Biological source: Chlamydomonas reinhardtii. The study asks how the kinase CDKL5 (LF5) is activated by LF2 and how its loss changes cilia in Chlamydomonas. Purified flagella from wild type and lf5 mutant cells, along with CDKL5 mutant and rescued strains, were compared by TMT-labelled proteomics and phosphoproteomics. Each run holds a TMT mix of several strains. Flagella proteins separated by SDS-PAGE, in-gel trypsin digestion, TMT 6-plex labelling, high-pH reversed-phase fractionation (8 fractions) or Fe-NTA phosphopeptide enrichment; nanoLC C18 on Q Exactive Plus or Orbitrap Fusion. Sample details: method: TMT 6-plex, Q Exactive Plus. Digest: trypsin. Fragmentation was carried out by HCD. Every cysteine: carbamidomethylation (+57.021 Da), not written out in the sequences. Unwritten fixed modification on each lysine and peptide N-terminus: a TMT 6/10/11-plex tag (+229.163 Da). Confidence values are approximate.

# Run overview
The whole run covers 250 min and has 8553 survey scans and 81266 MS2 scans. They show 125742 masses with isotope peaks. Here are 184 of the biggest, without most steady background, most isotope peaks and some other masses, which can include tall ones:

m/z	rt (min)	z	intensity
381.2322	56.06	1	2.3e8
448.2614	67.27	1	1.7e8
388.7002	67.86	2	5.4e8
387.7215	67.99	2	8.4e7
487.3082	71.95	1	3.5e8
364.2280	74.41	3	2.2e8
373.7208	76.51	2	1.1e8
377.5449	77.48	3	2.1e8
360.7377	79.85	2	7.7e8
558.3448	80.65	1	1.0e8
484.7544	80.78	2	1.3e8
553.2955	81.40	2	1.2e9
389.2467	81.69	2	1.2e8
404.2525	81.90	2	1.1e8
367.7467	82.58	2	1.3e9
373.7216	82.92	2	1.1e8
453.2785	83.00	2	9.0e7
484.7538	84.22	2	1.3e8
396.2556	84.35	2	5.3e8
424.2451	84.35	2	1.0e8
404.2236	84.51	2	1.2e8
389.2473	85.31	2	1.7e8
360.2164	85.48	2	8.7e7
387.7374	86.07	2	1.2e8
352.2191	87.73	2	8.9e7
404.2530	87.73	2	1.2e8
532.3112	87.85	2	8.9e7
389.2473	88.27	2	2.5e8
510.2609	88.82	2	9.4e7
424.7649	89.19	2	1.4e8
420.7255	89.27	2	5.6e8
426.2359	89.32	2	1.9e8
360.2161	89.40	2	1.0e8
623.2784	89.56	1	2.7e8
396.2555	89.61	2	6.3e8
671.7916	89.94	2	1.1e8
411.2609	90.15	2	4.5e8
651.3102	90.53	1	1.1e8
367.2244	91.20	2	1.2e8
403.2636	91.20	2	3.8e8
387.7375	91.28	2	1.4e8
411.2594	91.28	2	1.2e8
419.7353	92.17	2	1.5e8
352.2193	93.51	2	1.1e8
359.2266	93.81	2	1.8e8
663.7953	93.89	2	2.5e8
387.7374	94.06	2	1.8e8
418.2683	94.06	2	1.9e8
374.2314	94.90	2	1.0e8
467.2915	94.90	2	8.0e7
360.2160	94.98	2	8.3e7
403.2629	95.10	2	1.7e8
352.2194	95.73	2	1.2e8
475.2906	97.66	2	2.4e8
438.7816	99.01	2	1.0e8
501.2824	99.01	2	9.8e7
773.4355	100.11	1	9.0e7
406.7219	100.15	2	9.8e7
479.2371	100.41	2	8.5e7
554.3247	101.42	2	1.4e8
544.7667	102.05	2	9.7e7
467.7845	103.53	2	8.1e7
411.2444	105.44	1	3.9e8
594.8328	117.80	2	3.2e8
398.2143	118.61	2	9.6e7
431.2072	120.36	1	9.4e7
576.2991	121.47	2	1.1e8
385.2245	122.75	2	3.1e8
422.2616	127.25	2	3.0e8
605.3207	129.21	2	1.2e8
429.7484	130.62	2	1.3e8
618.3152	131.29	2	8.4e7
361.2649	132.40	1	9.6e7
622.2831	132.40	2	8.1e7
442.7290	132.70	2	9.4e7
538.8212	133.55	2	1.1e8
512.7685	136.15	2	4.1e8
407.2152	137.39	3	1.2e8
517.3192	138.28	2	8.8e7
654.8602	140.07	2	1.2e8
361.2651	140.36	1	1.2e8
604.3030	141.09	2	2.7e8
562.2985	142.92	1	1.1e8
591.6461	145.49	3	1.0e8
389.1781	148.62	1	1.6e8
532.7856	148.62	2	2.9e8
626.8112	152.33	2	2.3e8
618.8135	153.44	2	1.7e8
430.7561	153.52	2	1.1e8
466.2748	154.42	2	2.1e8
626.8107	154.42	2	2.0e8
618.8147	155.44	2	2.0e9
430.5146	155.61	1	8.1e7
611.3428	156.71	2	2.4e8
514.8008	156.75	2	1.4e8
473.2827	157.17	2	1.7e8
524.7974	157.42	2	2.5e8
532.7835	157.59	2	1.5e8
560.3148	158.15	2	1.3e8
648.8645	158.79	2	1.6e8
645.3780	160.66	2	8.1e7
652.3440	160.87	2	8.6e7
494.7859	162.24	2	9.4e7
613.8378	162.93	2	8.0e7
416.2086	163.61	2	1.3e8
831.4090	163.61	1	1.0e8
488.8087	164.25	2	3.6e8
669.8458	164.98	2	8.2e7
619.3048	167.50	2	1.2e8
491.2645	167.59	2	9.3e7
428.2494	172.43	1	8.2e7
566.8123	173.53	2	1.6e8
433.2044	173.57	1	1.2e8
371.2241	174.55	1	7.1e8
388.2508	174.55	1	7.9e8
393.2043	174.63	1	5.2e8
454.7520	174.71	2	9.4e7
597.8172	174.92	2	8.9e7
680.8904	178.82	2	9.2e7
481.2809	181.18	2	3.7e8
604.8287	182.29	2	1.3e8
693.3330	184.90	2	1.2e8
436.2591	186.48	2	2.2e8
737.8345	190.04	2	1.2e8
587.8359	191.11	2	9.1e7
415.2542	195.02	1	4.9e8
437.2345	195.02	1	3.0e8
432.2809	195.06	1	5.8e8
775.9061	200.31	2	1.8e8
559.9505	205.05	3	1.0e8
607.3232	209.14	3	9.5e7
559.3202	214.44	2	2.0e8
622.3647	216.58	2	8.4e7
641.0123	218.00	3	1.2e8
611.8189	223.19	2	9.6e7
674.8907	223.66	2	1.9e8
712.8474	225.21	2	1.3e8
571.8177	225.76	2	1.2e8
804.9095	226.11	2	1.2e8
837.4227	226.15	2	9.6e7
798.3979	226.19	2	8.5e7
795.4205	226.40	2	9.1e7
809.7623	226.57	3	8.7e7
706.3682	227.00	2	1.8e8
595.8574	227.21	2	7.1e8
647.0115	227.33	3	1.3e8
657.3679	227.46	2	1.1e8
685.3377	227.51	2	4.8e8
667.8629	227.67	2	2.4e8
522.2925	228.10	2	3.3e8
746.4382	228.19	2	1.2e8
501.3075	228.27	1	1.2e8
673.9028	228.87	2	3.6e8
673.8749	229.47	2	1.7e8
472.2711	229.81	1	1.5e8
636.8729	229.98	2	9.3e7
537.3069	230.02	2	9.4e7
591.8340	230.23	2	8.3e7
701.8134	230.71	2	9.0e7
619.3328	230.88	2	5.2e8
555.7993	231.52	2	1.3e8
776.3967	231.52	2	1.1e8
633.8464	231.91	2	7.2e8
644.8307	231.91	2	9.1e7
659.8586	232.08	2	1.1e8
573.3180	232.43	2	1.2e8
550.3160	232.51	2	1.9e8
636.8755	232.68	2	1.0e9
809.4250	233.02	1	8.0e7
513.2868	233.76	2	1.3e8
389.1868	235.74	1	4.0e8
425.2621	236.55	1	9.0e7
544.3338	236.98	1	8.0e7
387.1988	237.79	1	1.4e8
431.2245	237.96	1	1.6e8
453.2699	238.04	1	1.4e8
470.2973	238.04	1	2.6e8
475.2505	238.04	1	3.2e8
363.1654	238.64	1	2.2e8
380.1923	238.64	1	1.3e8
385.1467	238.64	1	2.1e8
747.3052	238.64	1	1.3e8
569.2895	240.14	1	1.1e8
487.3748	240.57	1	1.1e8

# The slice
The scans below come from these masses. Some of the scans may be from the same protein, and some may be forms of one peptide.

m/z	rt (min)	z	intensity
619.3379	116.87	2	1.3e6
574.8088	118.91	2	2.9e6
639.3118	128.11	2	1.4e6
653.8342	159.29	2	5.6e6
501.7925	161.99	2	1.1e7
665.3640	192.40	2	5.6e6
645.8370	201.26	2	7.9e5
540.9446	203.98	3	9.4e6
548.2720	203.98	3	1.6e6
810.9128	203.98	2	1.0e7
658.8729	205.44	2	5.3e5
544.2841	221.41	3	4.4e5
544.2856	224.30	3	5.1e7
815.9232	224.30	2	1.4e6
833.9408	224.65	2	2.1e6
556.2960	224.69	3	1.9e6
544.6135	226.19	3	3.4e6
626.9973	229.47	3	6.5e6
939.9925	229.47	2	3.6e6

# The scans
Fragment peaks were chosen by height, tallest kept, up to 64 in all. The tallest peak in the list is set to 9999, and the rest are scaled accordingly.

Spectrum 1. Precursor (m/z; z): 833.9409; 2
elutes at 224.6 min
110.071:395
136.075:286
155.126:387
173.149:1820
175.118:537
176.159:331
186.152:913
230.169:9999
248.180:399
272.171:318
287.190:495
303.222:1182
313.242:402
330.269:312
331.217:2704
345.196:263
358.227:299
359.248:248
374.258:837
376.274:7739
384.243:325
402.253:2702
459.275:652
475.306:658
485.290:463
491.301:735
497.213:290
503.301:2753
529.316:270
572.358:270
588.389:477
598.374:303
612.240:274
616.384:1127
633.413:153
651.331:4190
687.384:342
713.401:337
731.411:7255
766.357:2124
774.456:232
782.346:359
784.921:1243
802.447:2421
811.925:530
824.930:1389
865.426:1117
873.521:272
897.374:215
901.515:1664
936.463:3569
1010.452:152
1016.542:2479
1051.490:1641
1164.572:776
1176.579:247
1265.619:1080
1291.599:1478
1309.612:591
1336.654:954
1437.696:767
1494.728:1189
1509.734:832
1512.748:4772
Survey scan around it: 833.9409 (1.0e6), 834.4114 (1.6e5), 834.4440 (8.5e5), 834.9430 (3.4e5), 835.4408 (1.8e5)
Matched peaks: 230.169: tag ion, 303.222: a1+, 331.217: b1+, 359.248: y1-NH3+, 374.258: a2+, 376.274: y1+, 384.243: b2-H2O+, 402.253: b2+, 475.306: a3+, 485.290: b3-H2O+, 491.301: y2+, 503.301: b3+, 588.389: a4+, 598.374: b4-H2O+, 616.384: b4+, 651.331: y3+, 713.401: b5-H2O+, 731.411: b5+, 766.357: y4+, 774.456: a6+, 802.447: b6+, 824.930: precursor-H2O++, 865.426: y5+, 873.521: a7+, 901.515: b7+, 936.463: y6+, 1016.542: b8+, 1051.490: y7+, 1164.572: y8+, 1176.579: b9+, 1265.619: y9+, 1291.599: b10+, 1336.654: y10+
Sequence: TATLDAVDCDK, probability 99%

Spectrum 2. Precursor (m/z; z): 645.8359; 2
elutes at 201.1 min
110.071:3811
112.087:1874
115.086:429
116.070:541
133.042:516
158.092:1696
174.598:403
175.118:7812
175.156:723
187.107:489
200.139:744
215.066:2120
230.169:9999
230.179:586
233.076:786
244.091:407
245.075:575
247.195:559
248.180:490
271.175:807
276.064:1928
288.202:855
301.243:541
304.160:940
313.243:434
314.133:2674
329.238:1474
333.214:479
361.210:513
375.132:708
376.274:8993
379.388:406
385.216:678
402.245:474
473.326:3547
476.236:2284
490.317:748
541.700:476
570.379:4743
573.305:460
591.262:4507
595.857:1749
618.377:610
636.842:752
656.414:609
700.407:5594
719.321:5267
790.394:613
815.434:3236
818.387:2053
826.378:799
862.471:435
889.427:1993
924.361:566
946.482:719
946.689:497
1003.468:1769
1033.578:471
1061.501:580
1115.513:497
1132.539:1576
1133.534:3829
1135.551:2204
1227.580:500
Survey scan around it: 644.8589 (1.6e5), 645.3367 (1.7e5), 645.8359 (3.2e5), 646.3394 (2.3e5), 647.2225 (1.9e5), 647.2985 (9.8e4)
Matched peaks: 112.087: imm(R-NH3), 158.092: y1-NH3+, 175.118: y1+, 230.169: tag ion, 271.175: y2-NH3+, 288.202: y2+, 333.214: a1+, 361.210: b1+, 385.216: y3-NH3+, 402.245: y3+, 476.236: b2+, 591.262: b3+, 700.407: y6+, 719.321: b4+, 790.394: a5+, 815.434: y7+, 818.387: b5+, 889.427: b6+, 1003.468: b7+
Sequence: MDDQVANIR, probability 99%

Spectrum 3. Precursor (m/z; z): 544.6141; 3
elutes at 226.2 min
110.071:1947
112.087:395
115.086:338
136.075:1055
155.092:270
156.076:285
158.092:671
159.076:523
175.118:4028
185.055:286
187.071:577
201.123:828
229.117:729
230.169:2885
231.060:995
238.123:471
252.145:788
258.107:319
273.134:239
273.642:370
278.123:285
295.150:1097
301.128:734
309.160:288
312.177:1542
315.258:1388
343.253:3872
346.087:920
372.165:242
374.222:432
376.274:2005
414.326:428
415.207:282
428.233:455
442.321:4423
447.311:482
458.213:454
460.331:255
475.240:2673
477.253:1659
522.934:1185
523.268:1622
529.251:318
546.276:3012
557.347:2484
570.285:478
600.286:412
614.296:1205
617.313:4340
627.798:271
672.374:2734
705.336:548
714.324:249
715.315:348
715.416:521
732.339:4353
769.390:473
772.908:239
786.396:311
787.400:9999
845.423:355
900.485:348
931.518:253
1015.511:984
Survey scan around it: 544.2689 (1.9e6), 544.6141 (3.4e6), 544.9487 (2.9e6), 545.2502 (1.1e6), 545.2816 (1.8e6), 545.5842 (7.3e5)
Matched peaks: 110.071: imm(H), 112.087: imm(R-NH3), 136.075: imm(Y), 158.092: y1-NH3+, 159.076: int(DA-CO), 175.118: y1+, 187.071: int(DA), 201.123: int(DL-CO), 229.117: int(DL), 230.169: tag ion, 231.060: int(N(+0.98)D), 238.123: y3++, 258.107: int(DAA), 273.134: int(YH-CO), 273.642: y4++, 295.150: y2-NH3+, 301.128: int(YH), 309.160: y5++, 312.177: y2+, 315.258: a1+, 343.253: b1+, 346.087: int(N(+0.98)DD), 372.165: int(AYH), 414.326: a2+, 442.321: b2+, 458.213: y3-NH3+, 475.240: y3+, 529.251: y4-NH3+, 546.276: y4+, 557.347: b3+, 600.286: y5-NH3+, 617.313: y5+, 672.374: b4+, 714.324: y6-H2O+, 715.315: y6-NH3+, 732.339: y6+, 769.390: b5-H2O+, 787.400: b5+, 845.423: y7+, 900.485: b6+, 1015.511: b7+
Sequence: IVN(+0.98)DDLDAAYHR, probability 99%

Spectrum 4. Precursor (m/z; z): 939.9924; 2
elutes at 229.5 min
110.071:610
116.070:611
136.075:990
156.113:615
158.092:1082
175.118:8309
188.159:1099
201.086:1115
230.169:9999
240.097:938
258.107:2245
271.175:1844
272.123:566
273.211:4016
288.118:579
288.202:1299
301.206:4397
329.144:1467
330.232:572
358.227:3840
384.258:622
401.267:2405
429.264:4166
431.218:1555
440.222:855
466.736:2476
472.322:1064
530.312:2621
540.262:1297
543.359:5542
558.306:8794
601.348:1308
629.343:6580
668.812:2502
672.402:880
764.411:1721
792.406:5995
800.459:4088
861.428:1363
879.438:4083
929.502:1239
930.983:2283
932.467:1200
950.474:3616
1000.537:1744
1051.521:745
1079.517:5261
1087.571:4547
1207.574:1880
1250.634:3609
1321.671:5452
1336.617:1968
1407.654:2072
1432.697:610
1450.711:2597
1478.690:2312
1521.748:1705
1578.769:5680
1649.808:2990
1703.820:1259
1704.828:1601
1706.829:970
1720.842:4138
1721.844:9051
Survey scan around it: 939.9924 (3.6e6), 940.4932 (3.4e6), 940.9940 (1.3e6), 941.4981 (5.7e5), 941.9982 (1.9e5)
Matched peaks: 136.075: imm(Y), 158.092: y1-NH3+, 175.118: y1+, 201.086: int(AE), 230.169: tag ion, 240.097: int(EQ-H2O), 258.107: int(EQ), 271.175: y2-NH3+, 272.123: int(AEA), 273.211: a1+, 288.118: int(SAE), 288.202: y2+, 301.206: b1+, 329.144: int(AEQ), 330.232: a2+, 358.227: b2+, 384.258: y3-NH3+, 401.267: a3+, 429.264: b3+, 472.322: y4+, 530.312: a4+, 543.359: y5+, 558.306: b4+, 601.348: a5+, 629.343: b5+, 672.402: y6+, 764.411: a6+, 792.406: b6+, 800.459: y7+, 861.428: b7-H2O+, 879.438: b7+, 929.502: y8+, 930.983: precursor-H2O++, 932.467: b8-H2O+, 950.474: b8+, 1000.537: y9+, 1051.521: a9+, 1079.517: b9+, 1087.571: y10+, 1207.574: b10+, 1250.634: y11+, 1321.671: y12+, 1336.617: b11+, 1407.654: b12+, 1432.697: y13-H2O+, 1450.711: y13+, 1478.690: b13+, 1521.748: y14+, 1578.769: y15+
Sequence: AGAEAYSAEQEAAILR, probability 99%

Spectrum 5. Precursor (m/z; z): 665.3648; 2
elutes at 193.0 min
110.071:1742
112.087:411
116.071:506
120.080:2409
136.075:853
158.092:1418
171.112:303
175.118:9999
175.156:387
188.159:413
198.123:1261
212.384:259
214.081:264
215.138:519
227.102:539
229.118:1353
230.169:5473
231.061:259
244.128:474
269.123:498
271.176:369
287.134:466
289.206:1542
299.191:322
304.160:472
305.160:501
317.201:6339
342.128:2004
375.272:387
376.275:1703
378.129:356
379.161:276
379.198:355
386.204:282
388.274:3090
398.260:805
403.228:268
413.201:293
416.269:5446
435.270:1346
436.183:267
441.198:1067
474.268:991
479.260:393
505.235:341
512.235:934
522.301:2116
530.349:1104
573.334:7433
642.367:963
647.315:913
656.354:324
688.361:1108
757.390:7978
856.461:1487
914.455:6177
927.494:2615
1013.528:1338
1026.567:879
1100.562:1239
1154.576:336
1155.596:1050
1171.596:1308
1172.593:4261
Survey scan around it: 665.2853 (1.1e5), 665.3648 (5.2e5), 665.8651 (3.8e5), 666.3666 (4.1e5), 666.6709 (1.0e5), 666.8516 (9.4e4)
Matched peaks: 112.087: imm(R-NH3), 158.092: y1-NH3+, 171.112: int(VA), 175.118: y1+, 227.102: int(PE), 229.118: int(VE), 230.169: tag ion, 287.134: y2-NH3+, 289.206: a1+, 304.160: y2+, 317.201: b1+, 342.128: int(PED), 386.204: y3-NH3+, 388.274: a2+, 398.260: b2-H2O+, 403.228: y3+, 416.269: b2+, 441.198: int(VPED), 474.268: y4+, 512.235: int(PEDVA), 573.334: y5+, 642.367: b4+, 656.354: precursor-H2O++, 688.361: y6+, 757.390: b5+, 856.461: b6+, 914.455: y8+, 927.494: b7+, 1013.528: y9+, 1026.567: b8+, 1155.596: b9+
Sequence: SVPEDVAVER, probability 99%

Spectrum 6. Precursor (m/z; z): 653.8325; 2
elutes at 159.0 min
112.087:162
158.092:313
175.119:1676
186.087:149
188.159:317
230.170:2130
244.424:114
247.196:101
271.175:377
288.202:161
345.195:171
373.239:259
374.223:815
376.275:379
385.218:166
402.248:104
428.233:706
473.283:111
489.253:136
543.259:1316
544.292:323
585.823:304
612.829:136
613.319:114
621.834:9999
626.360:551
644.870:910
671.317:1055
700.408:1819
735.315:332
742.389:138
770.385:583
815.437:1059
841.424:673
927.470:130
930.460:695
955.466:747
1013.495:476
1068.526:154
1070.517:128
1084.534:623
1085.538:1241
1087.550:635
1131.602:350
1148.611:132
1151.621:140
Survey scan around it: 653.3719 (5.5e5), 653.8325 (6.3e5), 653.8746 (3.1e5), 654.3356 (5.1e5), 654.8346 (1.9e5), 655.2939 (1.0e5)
Relative to scan 2, the neutral mass is about 15.99 Da heavier. Recurring here: scan 2's y1+, y2+, y3+, y6+ and y7+. Moved by the same mass: that scan's b4+ to 735.315.
Matched peaks: 112.087: imm(R-NH3), 158.092: y1-NH3+, 175.119: y1+, 230.170: tag ion, 271.175: y2-NH3+, 288.202: y2+, 385.218: y3-NH3+, 402.248: y3+, 428.233: b2-CH4SO+, 473.283: y4+, 543.259: b3-CH4SO+, 621.834: precursor-CH4SO++, 671.317: b4-CH4SO+, 700.408: y6+, 735.315: b4+, 770.385: b5-CH4SO+, 815.437: y7+, 841.424: b6-CH4SO+, 930.460: y8+, 955.466: b7-CH4SO+
Sequence: M(+15.99)DDQVANIR, probability 99%

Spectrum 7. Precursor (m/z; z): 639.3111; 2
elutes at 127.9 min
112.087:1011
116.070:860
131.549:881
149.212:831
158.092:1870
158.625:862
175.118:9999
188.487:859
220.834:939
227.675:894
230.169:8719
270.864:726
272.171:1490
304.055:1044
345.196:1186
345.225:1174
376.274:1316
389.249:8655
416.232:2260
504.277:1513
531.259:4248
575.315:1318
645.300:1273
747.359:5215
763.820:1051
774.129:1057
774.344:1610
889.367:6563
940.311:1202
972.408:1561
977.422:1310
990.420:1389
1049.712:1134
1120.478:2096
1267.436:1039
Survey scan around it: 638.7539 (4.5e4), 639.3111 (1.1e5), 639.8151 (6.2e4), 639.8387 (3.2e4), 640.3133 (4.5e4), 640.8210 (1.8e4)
Matched peaks: 112.087: imm(R-NH3), 158.092: y1-NH3+, 175.118: y1+, 230.169: tag ion, 389.249: y3+, 416.232: b2+, 504.277: y4+, 531.259: b3+, 645.300: b4+, 747.359: y6+, 774.344: b5+, 889.367: b6+, 972.408: b7-H2O+, 977.422: y8+, 990.420: b7+
Sequence: ADDNEDTIR, probability 99%

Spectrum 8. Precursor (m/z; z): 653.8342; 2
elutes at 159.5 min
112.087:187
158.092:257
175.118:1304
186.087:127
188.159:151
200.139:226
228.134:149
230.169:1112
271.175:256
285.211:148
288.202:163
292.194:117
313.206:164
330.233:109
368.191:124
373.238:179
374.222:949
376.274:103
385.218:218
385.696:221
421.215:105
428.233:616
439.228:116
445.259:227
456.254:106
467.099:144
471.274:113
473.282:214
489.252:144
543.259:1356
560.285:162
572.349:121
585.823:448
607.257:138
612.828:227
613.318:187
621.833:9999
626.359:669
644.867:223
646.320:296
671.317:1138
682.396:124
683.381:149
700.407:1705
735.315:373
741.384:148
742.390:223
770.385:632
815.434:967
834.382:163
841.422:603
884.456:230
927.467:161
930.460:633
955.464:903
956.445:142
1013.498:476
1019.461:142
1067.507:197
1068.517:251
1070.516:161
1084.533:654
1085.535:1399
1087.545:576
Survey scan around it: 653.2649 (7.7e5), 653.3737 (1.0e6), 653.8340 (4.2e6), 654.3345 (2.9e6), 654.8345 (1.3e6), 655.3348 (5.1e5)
The same precursor as scan 6. The peaks in common include that scan's b4+, y1+, y2+, y4+, y6+, y7+ and y8+.
Matched peaks: 112.087: imm(R-NH3), 158.092: y1-NH3+, 175.118: y1+, 230.169: tag ion, 271.175: y2-NH3+, 288.202: y2+, 385.218: y3-NH3+, 428.233: b2-CH4SO+, 456.254: y4-NH3+, 473.282: y4+, 543.259: b3-CH4SO+, 572.349: y5+, 607.257: b3+, 621.833: precursor-CH4SO++, 671.317: b4-CH4SO+, 683.381: y6-NH3+, 700.407: y6+, 735.315: b4+, 770.385: b5-CH4SO+, 815.434: y7+, 834.382: b5+, 841.422: b6-CH4SO+, 930.460: y8+, 955.464: b7-CH4SO+, 1019.461: b7+
Sequence: M(+15.99)DDQVANIR, probability 99%

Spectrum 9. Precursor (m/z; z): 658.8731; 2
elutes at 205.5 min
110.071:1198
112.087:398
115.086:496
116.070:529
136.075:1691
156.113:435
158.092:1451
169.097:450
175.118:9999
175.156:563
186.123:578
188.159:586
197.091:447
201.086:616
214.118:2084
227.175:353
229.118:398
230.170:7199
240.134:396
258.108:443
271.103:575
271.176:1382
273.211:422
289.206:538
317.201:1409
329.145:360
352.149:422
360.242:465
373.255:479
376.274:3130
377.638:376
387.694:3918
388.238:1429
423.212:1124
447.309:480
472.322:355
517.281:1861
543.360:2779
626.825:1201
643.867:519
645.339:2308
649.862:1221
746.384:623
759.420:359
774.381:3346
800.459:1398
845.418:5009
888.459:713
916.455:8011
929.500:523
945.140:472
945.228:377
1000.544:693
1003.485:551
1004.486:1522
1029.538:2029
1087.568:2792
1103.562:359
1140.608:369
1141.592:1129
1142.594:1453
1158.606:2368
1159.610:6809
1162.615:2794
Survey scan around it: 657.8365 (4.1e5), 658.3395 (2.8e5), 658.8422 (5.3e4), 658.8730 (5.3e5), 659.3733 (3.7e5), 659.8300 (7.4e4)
Compared with scan 4, this peptide measures about 562.24 Da lighter. The peaks in common include that scan's y1+, y4+, y5+, y7+, y8+ and y9+. Shifted by that mass: that scan's b7+ to 317.201 (b1+ here), b8+ to 388.238 (b2+ here), b9+ to 517.281 (b3+ here), b10+ to 645.339 (b4+ here), b11+ to 774.381 (b5+ here).
Matched peaks: 112.087: imm(R-NH3), 158.092: y1-NH3+, 175.118: y1+, 201.086: int(AE), 227.175: int(IL), 230.170: tag ion, 258.108: int(EQ), 271.176: y2-NH3+, 289.206: a1+, 317.201: b1+, 329.145: int(AEQ), 360.242: a2+, 388.238: b2+, 472.322: y4+, 517.281: b3+, 543.360: y5+, 645.339: b4+, 649.862: precursor-H2O++, 746.384: a5+, 774.381: b5+, 800.459: y7+, 845.418: b6+, 888.459: a7+, 916.455: b7+, 929.500: y8+, 1000.544: y9+, 1029.538: b8+
Sequence: SAEQEAAILR, probability 99%

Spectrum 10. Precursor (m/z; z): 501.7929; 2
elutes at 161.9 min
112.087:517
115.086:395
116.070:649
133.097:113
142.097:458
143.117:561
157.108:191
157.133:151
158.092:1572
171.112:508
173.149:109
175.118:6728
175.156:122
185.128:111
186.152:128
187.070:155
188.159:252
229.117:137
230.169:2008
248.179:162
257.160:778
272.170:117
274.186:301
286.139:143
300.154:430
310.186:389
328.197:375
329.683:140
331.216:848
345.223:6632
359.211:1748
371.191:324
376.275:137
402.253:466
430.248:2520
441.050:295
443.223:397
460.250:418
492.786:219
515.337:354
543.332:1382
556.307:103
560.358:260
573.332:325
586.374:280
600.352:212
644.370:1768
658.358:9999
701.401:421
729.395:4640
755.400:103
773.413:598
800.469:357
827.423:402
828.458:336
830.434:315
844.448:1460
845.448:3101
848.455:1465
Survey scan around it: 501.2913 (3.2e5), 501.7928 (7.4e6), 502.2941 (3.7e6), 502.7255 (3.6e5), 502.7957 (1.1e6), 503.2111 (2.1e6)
Matched peaks: 112.087: imm(R-NH3), 143.117: int(AV-CO), 157.108: y1-H2O+, 157.133: int(AI-CO), 158.092: y1-NH3+, 171.112: int(AV), 175.118: y1+, 185.128: int(AI), 187.070: int(DA), 229.117: int(ID), 230.169: tag ion, 257.160: y2-NH3+, 274.186: y2+, 286.139: int(DAV), 300.154: int(AID), 328.197: y3-NH3+, 331.216: a1+, 345.223: y3+, 359.211: b1+, 371.191: int(AIDA), 402.253: a2+, 430.248: b2+, 443.223: y4-NH3+, 460.250: y4+, 492.786: precursor-H2O++, 515.337: a3+, 543.332: b3+, 556.307: y5-NH3+, 573.332: y5+, 644.370: y6+, 658.358: b4+, 701.401: a5+, 729.395: b5+, 800.469: a6+, 828.458: b6+
Sequence: EAIDAVR, probability 99%

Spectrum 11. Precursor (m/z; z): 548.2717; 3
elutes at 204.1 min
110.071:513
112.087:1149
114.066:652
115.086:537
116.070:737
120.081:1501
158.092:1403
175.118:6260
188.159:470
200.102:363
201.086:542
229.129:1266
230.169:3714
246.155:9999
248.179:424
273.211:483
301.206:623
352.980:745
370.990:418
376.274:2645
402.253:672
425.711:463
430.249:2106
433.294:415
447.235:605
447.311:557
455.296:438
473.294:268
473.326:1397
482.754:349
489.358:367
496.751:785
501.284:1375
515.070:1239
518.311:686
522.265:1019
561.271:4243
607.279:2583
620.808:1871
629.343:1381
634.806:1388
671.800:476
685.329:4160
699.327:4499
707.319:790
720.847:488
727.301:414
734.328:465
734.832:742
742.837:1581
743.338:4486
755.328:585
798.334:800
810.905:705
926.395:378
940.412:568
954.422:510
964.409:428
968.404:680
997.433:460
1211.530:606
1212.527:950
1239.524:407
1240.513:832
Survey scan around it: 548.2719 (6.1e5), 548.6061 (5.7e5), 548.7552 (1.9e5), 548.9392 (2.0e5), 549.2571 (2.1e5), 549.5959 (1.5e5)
Matched peaks: 112.087: imm(R-NH3), 120.081: imm(F), 158.092: y1-NH3+, 175.118: y1+, 229.129: y2-NH3+, 230.169: tag ion, 246.155: y2+, 273.211: a1+, 301.206: b1+, 402.253: a2+, 430.249: b2+, 473.294: a3+, 501.284: b3+, 522.265: y4+, 607.279: y11++, 629.343: b4+, 671.800: y12++, 727.301: y6-NH3+, 798.334: y7-NH3+, 926.395: y8-NH3+, 997.433: y9-NH3+
Sequence: AEAQAQAAEFEAR with a sodium ion in place of a proton (+21.982 Da); the site is not settled, probability 90%

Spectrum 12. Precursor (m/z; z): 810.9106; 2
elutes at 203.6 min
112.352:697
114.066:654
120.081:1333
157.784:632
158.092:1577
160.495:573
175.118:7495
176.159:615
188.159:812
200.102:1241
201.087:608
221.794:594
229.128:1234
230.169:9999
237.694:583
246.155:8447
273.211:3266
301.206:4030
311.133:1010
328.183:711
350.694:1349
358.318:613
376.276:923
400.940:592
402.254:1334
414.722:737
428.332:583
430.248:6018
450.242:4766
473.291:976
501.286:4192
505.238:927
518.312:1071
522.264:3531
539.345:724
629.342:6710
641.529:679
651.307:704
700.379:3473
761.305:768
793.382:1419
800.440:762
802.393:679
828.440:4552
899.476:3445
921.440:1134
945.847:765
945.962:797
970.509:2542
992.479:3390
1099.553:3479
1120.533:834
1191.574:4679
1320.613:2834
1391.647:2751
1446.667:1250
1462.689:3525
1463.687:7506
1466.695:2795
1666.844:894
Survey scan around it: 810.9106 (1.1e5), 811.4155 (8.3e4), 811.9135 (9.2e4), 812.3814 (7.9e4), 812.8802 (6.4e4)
Compared with scan 11, the neutral mass is about 21.99 Da lighter. Recurring here: that scan's b1+, b2+, b3+, b4+, y1+, y2+ and y4+.
Matched peaks: 120.081: imm(F), 158.092: y1-NH3+, 175.118: y1+, 200.102: int(AQ), 201.087: int(EA), 229.128: y2-NH3+, 230.169: tag ion, 246.155: y2+, 273.211: a1+, 301.206: b1+, 402.254: a2+, 430.248: b2+, 473.291: a3+, 501.286: b3+, 505.238: y4-NH3+, 522.264: y4+, 629.342: b4+, 651.307: y5+, 700.379: b5+, 793.382: y7+, 800.440: a6+, 802.393: precursor-NH3++, 828.440: b6+, 899.476: b7+, 921.440: y8+, 970.509: b8+, 992.479: y9+, 1099.553: b9+, 1120.533: y10+, 1191.574: y11+, 1320.613: y12+
Sequence: AEAQAQAAEFEAR, probability 99%

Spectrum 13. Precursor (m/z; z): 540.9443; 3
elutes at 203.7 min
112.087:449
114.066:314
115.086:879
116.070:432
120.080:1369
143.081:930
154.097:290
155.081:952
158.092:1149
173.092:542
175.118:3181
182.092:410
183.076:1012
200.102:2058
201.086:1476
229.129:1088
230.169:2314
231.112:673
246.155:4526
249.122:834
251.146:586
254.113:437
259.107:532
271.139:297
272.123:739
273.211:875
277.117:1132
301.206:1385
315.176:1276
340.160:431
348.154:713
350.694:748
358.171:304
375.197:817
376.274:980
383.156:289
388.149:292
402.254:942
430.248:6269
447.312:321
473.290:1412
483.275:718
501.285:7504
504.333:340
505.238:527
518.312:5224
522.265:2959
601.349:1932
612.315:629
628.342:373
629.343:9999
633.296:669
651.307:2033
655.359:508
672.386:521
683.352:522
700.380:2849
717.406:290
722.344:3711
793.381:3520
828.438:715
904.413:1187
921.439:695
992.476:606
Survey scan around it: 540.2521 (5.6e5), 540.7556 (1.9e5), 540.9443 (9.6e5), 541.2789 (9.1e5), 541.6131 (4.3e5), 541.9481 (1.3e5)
Same neutral mass as scan 12, in a different charge state and at about the same time. Shared peaks include that scan's b6+, y1+, y2+, y4+, y5+, y7+, y8+ and y9+.
Matched peaks: 112.087: imm(R-NH3), 115.086: int(AA-CO), 120.080: imm(F), 143.081: int(AA), 158.092: y1-NH3+, 173.092: int(EA-CO), 175.118: y1+, 183.076: int(EA-H2O), 200.102: int(AQ), 201.086: int(EA), 229.129: y2-NH3+, 230.169: tag ion, 246.155: y2+, 249.122: int(EF-CO), 254.113: int(AAE-H2O), 259.107: int(EF-H2O), 271.139: int(AQA), 272.123: int(AAE), 273.211: a1+, 277.117: int(EF), 301.206: b1+, 348.154: int(AEF), 358.171: y3-NH3+, 375.197: y3+, 402.254: a2+, 430.248: b2+, 473.290: a3+, 483.275: b3-H2O+, 501.285: b3+, 505.238: y4-NH3+, 522.265: y4+, 601.349: a4+, 612.315: b4-NH3+, 629.343: b4+, 633.296: y5-H2O+, 651.307: y5+, 672.386: a5+, 683.352: b5-NH3+, 700.380: b5+, 722.344: y6+, 793.381: y7+, 828.438: b6+, 904.413: y8-NH3+, 921.439: y8+, 992.476: y9+
Sequence: AEAQAQAAEFEAR, probability 99%

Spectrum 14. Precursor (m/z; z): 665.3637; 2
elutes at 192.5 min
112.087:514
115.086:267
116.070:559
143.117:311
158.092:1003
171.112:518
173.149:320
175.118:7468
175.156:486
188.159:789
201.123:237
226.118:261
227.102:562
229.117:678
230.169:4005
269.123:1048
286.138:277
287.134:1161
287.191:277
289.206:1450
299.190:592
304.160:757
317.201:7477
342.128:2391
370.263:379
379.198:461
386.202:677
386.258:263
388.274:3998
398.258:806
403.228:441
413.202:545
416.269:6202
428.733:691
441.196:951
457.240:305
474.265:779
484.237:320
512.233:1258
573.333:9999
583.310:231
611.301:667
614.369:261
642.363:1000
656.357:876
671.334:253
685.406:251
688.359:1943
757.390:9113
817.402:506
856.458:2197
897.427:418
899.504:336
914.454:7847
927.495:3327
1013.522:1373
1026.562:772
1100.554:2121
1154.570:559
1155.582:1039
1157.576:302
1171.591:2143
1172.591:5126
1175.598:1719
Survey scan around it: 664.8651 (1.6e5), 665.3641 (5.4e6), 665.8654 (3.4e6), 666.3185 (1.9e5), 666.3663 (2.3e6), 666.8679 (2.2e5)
Same precursor as scan 5. Shared peaks include scan 5's y1+, y2+, y3+, y4+, y5+, y6+, y8+ and y9+.
Matched peaks: 112.087: imm(R-NH3), 143.117: int(VA-CO), 158.092: y1-NH3+, 171.112: int(VA), 175.118: y1+, 201.123: int(VE-CO), 227.102: int(PE), 229.117: int(VE), 230.169: tag ion, 286.138: int(DVA), 287.134: y2-NH3+, 289.206: a1+, 304.160: y2+, 317.201: b1+, 342.128: int(PED), 386.202: y3-NH3+, 388.274: a2+, 398.258: b2-H2O+, 403.228: y3+, 416.269: b2+, 441.196: int(VPED), 457.240: y4-NH3+, 474.265: y4+, 512.233: int(PEDVA), 573.333: y5+, 611.301: int(PEDVAV), 614.369: a4+, 642.363: b4+, 656.357: precursor-H2O++, 671.334: y6-NH3+, 688.359: y6+, 757.390: b5+, 817.402: y7+, 856.458: b6+, 897.427: y8-NH3+, 899.504: a7+, 914.454: y8+, 927.495: b7+, 1013.522: y9+, 1026.562: b8+
Sequence: SVPEDVAVER, probability 99%

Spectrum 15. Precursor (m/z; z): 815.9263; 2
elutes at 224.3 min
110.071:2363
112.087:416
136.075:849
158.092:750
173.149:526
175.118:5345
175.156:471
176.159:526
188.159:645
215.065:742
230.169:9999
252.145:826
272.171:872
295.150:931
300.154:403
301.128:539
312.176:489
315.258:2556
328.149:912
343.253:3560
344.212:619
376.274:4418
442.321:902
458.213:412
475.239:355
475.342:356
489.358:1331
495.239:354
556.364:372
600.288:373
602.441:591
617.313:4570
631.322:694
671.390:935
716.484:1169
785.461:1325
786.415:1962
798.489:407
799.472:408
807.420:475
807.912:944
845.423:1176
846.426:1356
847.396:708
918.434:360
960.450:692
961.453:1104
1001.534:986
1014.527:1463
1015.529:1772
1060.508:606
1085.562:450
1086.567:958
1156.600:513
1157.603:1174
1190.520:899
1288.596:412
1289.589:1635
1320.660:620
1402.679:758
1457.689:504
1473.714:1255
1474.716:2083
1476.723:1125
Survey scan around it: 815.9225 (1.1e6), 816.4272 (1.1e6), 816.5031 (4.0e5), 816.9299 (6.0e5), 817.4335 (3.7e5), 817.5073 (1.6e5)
Compared with scan 3, the neutral mass is about 0.98 Da lighter. Recurring here: that scan's b1+, b2+, y1+, y2+, y3+, y5+ and y7+. Moved by the same mass: that scan's b3+ to 556.364, b4+ to 671.390, b5+ to 786.415, b7+ to 1014.527.
Matched peaks: 110.071: imm(H), 112.087: imm(R-NH3), 136.075: imm(Y), 158.092: y1-NH3+, 175.118: y1+, 230.169: tag ion, 295.150: y2-NH3+, 300.154: int(LDA), 301.128: int(YH), 312.176: y2+, 315.258: a1+, 343.253: b1+, 442.321: b2+, 458.213: y3-NH3+, 475.239: y3+, 556.364: b3+, 600.288: y5-NH3+, 617.313: y5+, 671.390: b4+, 786.415: b5+, 845.423: y7+, 960.450: y8+, 1014.527: b7+, 1015.529: b7+ 13C, 1085.562: b8+, 1156.600: b9+, 1288.596: y11+
Sequence: IVNDDLDAAYHR, probability 99%

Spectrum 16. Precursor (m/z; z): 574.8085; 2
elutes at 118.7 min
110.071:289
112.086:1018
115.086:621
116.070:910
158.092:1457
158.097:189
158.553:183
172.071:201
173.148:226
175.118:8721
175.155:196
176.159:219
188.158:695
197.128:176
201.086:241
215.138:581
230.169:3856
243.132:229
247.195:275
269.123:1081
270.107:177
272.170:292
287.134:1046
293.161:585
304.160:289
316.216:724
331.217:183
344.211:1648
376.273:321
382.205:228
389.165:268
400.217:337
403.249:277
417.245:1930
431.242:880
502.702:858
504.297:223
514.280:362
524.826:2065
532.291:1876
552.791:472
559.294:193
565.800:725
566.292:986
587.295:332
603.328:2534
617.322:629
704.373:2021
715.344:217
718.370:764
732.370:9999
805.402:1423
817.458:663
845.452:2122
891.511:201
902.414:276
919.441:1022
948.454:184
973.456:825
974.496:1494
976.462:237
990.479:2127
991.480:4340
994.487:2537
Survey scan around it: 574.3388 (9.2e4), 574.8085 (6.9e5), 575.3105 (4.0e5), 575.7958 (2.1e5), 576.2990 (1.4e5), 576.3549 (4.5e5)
Matched peaks: 112.086: imm(R-NH3), 158.092: y1-NH3+, 175.118: y1+, 201.086: int(AE), 215.138: int(EI-CO), 230.169: tag ion, 243.132: int(EI), 287.134: y2-NH3+, 304.160: y2+, 316.216: a1+, 344.211: b1+, 389.165: int(STAE), 400.217: y3-NH3+, 403.249: a2+, 417.245: y3+, 431.242: b2+, 504.297: a3+, 514.280: b3-H2O+, 532.291: b3+, 565.800: precursor-H2O++, 566.292: precursor-NH3++, 603.328: b4+, 617.322: y5+, 704.373: a5+, 715.344: b5-NH3+, 718.370: y6+, 732.370: b5+, 805.402: y7+, 817.458: a6+, 845.452: b6+, 974.496: b7+
Sequence: NSTAEIER, probability 99%

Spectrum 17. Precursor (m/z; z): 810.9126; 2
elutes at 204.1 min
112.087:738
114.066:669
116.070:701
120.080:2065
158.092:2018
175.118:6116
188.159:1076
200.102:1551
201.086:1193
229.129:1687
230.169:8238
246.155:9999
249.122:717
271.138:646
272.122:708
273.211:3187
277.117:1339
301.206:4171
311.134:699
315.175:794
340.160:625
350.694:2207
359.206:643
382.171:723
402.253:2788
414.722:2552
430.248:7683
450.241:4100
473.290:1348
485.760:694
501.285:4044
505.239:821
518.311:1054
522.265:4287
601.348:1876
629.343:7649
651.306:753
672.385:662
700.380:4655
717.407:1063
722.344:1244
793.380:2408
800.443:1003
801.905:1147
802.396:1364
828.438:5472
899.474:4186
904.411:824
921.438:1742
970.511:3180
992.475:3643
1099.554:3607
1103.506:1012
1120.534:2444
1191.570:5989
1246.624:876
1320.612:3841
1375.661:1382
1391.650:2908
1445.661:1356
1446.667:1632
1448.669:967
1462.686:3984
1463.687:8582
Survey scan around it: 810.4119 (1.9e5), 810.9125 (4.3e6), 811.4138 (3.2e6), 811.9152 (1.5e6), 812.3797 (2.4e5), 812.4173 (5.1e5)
Same neutral mass as scan 13, at another charge and at about the same time. Shared peaks include scan 13's y1+, y2+, y4+, y5+, y6+, y7+, y8+ and y9+.
Matched peaks: 112.087: imm(R-NH3), 120.080: imm(F), 158.092: y1-NH3+, 175.118: y1+, 200.102: int(AQ), 201.086: int(EA), 229.129: y2-NH3+, 230.169: tag ion, 246.155: y2+, 249.122: int(EF-CO), 271.138: int(AQA), 272.122: int(AAE), 273.211: a1+, 277.117: int(EF), 301.206: b1+, 402.253: a2+, 430.248: b2+, 473.290: a3+, 501.285: b3+, 505.239: y4-NH3+, 522.265: y4+, 601.348: a4+, 629.343: b4+, 651.306: y5+, 672.385: a5+, 700.380: b5+, 722.344: y6+, 793.380: y7+, 800.443: a6+, 801.905: precursor-H2O++, 802.396: precursor-NH3++, 828.438: b6+, 899.474: b7+, 904.411: y8-NH3+, 921.438: y8+, 970.511: b8+, 992.475: y9+, 1099.554: b9+, 1103.506: y10-NH3+, 1120.534: y10+, 1191.570: y11+, 1246.624: b10+, 1320.612: y12+, 1375.661: b11+
Sequence: AEAQAQAAEFEAR, probability 99%

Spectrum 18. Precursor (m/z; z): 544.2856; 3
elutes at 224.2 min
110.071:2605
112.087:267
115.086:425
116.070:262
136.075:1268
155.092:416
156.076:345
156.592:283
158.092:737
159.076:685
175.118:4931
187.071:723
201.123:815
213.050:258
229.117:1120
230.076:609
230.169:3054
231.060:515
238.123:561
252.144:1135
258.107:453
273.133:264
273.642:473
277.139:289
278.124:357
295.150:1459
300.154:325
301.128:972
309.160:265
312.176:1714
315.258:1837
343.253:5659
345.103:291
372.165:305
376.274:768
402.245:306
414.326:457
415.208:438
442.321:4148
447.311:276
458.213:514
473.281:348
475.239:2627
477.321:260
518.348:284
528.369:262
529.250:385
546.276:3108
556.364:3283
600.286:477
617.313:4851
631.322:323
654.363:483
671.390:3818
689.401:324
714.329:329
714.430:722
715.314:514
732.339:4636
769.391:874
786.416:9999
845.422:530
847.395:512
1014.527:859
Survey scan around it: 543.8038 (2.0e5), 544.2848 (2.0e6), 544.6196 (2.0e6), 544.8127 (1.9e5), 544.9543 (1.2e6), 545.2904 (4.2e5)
Same neutral mass as scan 15, in a different charge state and at about the same time. Shared peaks include scan 15's b4+, b5+, b7+, y1+, y2+, y3+, y5+ and y7+.
Matched peaks: 110.071: imm(H), 112.087: imm(R-NH3), 136.075: imm(Y), 156.592: y2++, 158.092: y1-NH3+, 159.076: int(DA-CO), 175.118: y1+, 187.071: int(DA), 201.123: int(DL-CO), 229.117: int(DL), 230.076: int(ND), 230.169: tag ion, 231.060: int(DD), 238.123: y3++, 258.107: int(DAA), 273.133: int(YH-CO), 273.642: y4++, 295.150: y2-NH3+, 300.154: int(LDA), 301.128: int(YH), 309.160: y5++, 312.176: y2+, 315.258: a1+, 343.253: b1+, 345.103: int(NDD), 372.165: int(AYH), 414.326: a2+, 442.321: b2+, 458.213: y3-NH3+, 475.239: y3+, 528.369: a3+, 529.250: y4-NH3+, 546.276: y4+, 556.364: b3+, 600.286: y5-NH3+, 617.313: y5+, 654.363: b4-NH3+, 671.390: b4+, 714.329: y6-H2O+, 715.314: y6-NH3+, 732.339: y6+, 769.391: b5-NH3+, 786.416: b5+, 845.422: y7+, 1014.527: b7+
Sequence: IVNDDLDAAYHR, probability 99%

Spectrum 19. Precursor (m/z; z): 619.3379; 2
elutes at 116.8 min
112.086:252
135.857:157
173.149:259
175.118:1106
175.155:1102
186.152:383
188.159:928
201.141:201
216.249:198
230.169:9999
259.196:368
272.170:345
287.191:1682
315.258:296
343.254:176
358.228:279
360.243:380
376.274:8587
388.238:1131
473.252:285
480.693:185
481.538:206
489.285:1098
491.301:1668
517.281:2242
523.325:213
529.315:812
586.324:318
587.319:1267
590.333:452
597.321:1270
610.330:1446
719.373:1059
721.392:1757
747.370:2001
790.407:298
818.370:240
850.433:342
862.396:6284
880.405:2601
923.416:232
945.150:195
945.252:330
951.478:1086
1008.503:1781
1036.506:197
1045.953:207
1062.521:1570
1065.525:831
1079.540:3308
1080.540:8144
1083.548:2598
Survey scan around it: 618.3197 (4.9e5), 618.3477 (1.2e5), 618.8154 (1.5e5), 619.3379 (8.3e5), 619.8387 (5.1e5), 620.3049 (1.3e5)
Matched peaks: 230.169: tag ion, 259.196: a1+, 287.191: b1+, 360.243: a2+, 376.274: y1+, 388.238: b2+, 489.285: a3+, 491.301: y2+, 517.281: b3+, 610.330: precursor-H2O++, 719.373: a5+, 721.392: y4+, 747.370: b5+, 850.433: y5+, 862.396: b6+, 951.478: y6+
Sequence: GTETEDK, probability 95%

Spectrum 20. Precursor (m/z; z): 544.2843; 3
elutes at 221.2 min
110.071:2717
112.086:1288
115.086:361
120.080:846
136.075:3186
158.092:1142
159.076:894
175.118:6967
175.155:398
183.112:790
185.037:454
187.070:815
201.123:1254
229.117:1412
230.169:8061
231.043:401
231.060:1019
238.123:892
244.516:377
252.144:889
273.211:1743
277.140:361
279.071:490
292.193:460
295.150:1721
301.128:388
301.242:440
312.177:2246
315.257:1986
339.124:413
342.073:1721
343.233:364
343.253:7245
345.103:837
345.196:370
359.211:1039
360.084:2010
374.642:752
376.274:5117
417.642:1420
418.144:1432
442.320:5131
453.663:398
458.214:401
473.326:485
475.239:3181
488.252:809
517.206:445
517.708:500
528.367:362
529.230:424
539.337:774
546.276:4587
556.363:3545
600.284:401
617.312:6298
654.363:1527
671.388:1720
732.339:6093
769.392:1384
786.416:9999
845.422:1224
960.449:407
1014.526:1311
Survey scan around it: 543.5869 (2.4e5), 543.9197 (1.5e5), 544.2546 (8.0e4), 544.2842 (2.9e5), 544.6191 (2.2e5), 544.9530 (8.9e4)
The same precursor as scan 18, but 3 min earlier. The peaks in common include scan 18's y1+, y2+, y3+, y3++, y4+, y5+, y6+ and y7+.
Matched peaks: 110.071: imm(H), 112.086: imm(R-NH3), 136.075: imm(Y), 158.092: y1-NH3+, 159.076: int(DA-CO), 175.118: y1+, 187.070: int(DA), 201.123: int(DL-CO), 229.117: int(DL), 230.169: tag ion, 231.060: int(DD), 238.123: y3++, 295.150: y2-NH3+, 301.128: int(YH), 312.177: y2+, 315.257: a1+, 343.253: b1+, 345.103: int(NDD), 442.320: b2+, 458.214: y3-NH3+, 475.239: y3+, 528.367: a3+, 539.337: b3-NH3+, 546.276: y4+, 556.363: b3+, 600.284: y5-NH3+, 617.312: y5+, 654.363: b4-NH3+, 671.388: b4+, 732.339: y6+, 769.392: b5-NH3+, 786.416: b5+, 845.422: y7+, 960.449: y8+, 1014.526: b7+
Sequence: IVNDDLDAAYHR, probability 99%

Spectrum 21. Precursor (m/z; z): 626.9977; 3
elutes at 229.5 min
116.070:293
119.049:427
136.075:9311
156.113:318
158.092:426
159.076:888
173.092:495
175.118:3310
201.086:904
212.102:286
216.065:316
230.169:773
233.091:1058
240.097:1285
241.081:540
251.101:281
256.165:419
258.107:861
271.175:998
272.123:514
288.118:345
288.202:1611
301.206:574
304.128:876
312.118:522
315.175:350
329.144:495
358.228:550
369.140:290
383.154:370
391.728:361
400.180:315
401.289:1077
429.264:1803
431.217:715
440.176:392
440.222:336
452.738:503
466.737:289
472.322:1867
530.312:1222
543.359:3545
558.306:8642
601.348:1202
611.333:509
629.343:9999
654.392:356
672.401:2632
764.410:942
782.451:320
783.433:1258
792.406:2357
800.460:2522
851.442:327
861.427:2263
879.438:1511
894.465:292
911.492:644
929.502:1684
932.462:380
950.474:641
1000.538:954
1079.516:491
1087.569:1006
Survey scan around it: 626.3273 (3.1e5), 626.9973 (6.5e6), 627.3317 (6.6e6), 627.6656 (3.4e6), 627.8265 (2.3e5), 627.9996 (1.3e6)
The same neutral mass as scan 4, at another charge and at about the same time. Shared peaks include that scan's y2+, y4+, y5+, y6+, y7+, y8+, y9+ and y10+.
Matched peaks: 136.075: imm(Y), 158.092: y1-NH3+, 159.076: int(SA), 173.092: int(AE-CO), 175.118: y1+, 201.086: int(AE), 230.169: tag ion, 233.091: int(YS-H2O), 240.097: int(EQ-H2O), 251.101: int(YS), 256.165: int(AAI), 258.107: int(EQ), 271.175: y2-NH3+, 272.123: int(AEA), 288.118: int(SAE), 288.202: y2+, 301.206: b1+, 329.144: int(AEQ), 358.228: b2+, 391.728: y7-H2O++, 400.180: int(QEAA), 401.289: y3+, 429.264: b3+, 472.322: y4+, 530.312: a4+, 543.359: y5+, 558.306: b4+, 601.348: a5+, 611.333: b5-H2O+, 629.343: b5+, 654.392: y6-H2O+, 672.401: y6+, 764.410: a6+, 782.451: y7-H2O+, 783.433: y7-NH3+, 792.406: b6+, 800.460: y7+, 851.442: a7+, 861.427: b7-H2O+, 879.438: b7+, 911.492: y8-H2O+, 929.502: y8+, 932.462: b8-H2O+, 950.474: b8+, 1000.538: y9+, 1079.516: b9+, 1087.569: y10+
Sequence: AGAEAYSAEQEAAILR, probability 99%

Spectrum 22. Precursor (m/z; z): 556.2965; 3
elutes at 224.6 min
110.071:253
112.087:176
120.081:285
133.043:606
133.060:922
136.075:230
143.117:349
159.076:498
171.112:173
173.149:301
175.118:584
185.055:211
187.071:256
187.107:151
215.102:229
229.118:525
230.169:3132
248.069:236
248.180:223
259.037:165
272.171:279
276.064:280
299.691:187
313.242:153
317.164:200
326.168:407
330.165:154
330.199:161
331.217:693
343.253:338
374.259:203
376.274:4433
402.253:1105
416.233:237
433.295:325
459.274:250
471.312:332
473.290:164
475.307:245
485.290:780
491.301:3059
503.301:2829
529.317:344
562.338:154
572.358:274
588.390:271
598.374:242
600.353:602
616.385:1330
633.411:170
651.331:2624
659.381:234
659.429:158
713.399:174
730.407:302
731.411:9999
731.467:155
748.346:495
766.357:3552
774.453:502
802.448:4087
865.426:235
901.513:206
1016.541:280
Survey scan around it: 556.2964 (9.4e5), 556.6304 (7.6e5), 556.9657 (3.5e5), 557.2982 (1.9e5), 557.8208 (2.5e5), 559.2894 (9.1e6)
Same neutral mass as scan 1, at another charge and at about the same time. Recurring here: that scan's b6+, b7+, b8+, y1+, y2+, y3+, y4+ and y5+.
Matched peaks: 133.043: imm(C(cam)), 143.117: int(AV-CO), 159.076: int(DA-CO), 171.112: int(AV), 187.071: int(DA), 187.107: int(VD-CO), 215.102: int(VD), 229.118: int(LD), 230.169: tag ion, 248.069: int(DC-CO), 276.064: int(DC), 317.164: y3-H2O++, 326.168: y3++, 330.165: int(TLD), 331.217: b1+, 374.259: a2+, 376.274: y1+, 402.253: b2+, 473.290: y2-H2O+, 475.307: a3+, 485.290: b3-H2O+, 491.301: y2+, 503.301: b3+, 588.390: a4+, 598.374: b4-H2O+, 616.385: b4+, 651.331: y3+, 713.399: b5-H2O+, 731.411: b5+, 748.346: y4-H2O+, 766.357: y4+, 774.453: a6+, 802.448: b6+, 865.426: y5+, 901.513: b7+, 1016.541: b8+
Sequence: TATLDAVDCDK, probability 99%

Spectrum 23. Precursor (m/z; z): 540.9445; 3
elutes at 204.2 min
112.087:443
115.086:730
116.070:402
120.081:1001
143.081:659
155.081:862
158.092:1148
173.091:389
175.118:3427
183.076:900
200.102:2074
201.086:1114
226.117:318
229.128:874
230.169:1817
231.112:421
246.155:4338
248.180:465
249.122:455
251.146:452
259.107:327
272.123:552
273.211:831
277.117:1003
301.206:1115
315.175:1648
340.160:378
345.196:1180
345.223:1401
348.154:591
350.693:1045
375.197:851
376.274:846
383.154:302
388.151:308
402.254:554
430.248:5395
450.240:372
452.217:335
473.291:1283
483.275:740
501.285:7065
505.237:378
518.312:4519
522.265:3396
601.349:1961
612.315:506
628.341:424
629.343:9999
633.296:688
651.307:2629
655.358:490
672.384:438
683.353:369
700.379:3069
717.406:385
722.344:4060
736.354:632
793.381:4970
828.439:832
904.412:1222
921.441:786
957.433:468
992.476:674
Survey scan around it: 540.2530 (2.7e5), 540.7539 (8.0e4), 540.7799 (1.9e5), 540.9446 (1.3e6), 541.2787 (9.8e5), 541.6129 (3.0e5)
Same precursor as scan 13. The peaks in common include that scan's y2+, y3+, y4+, y5+, y6+, y7+, y8+ and y9+.
Matched peaks: 112.087: imm(R-NH3), 115.086: int(AA-CO), 120.081: imm(F), 143.081: int(AA), 158.092: y1-NH3+, 173.091: int(EA-CO), 175.118: y1+, 183.076: int(EA-H2O), 200.102: int(AQ), 201.086: int(EA), 229.128: y2-NH3+, 230.169: tag ion, 246.155: y2+, 249.122: int(EF-CO), 259.107: int(EF-H2O), 272.123: int(AAE), 273.211: a1+, 277.117: int(EF), 301.206: b1+, 348.154: int(AEF), 375.197: y3+, 402.254: a2+, 430.248: b2+, 452.217: y8-H2O++, 473.291: a3+, 483.275: b3-H2O+, 501.285: b3+, 505.237: y4-NH3+, 522.265: y4+, 601.349: a4+, 612.315: b4-NH3+, 629.343: b4+, 633.296: y5-H2O+, 651.307: y5+, 672.384: a5+, 683.353: b5-NH3+, 700.379: b5+, 722.344: y6+, 793.381: y7+, 828.439: b6+, 904.412: y8-NH3+, 921.441: y8+, 992.476: y9+
Sequence: AEAQAQAAEFEAR, probability 99%

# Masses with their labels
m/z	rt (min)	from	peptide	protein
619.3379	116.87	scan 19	GTETEDK	Guanylate kinase 1 (A0A2K3DHS7)
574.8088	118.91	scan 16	NSTAEIER	Guanylate kinase 1 (A0A2K3DHS7)
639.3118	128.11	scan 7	ADDNEDTIR	Guanylate kinase 1 (A0A2K3DHS7)
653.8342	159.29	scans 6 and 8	M(+15.99)DDQVANIR	Guanylate kinase 1 (A0A2K3DHS7)
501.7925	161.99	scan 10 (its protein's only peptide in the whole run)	EAIDAVR	Pentacotripeptide-repeat region of PRORP domain-containing protein (A0A2K3E8H3) (rests on one peptide)
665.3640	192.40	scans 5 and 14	SVPEDVAVER	Guanylate kinase 1 (A0A2K3DHS7)
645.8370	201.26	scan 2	MDDQVANIR	Guanylate kinase 1 (A0A2K3DHS7)
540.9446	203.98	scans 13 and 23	AEAQAQAAEFEAR	Guanylate kinase 1 (A0A2K3DHS7)
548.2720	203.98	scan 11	AEAQAQAAEFEAR with a sodium ion in place of a proton (+21.982 Da); the site is not settled	Guanylate kinase 1 (A0A2K3DHS7)
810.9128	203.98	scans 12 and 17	AEAQAQAAEFEAR	Guanylate kinase 1 (A0A2K3DHS7)
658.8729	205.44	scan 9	SAEQEAAILR	Guanylate kinase 1 (A0A2K3DHS7)
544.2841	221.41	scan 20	IVNDDLDAAYHR	Guanylate kinase 1 (A0A2K3DHS7)
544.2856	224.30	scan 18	IVNDDLDAAYHR	Guanylate kinase 1 (A0A2K3DHS7)
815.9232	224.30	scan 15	IVNDDLDAAYHR	Guanylate kinase 1 (A0A2K3DHS7)
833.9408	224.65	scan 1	TATLDAVDCDK	Uncharacterized protein (A0A2K3CNK7)
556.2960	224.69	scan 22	TATLDAVDCDK	Uncharacterized protein (A0A2K3CNK7)
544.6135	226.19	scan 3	IVN(+0.98)DDLDAAYHR	Guanylate kinase 1 (A0A2K3DHS7)
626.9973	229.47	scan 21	AGAEAYSAEQEAAILR	Guanylate kinase 1 (A0A2K3DHS7)
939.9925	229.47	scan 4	AGAEAYSAEQEAAILR	Guanylate kinase 1 (A0A2K3DHS7)

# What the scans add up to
- Scans 2, 3, 4, 5, 6, 7, 8, 9, 11, 12, 13, 14, 15, 16, 17, 18, 19, 20, 21 and 23: 9 peptides of Guanylate kinase 1 (CHLRE_08g377350v5, A0A2K3DHS7). These scans cover residues 57-66, 77-85, 560-569, 623-638, 737-758, 894-900, 907-914 and 925-936 of its 1090 residues.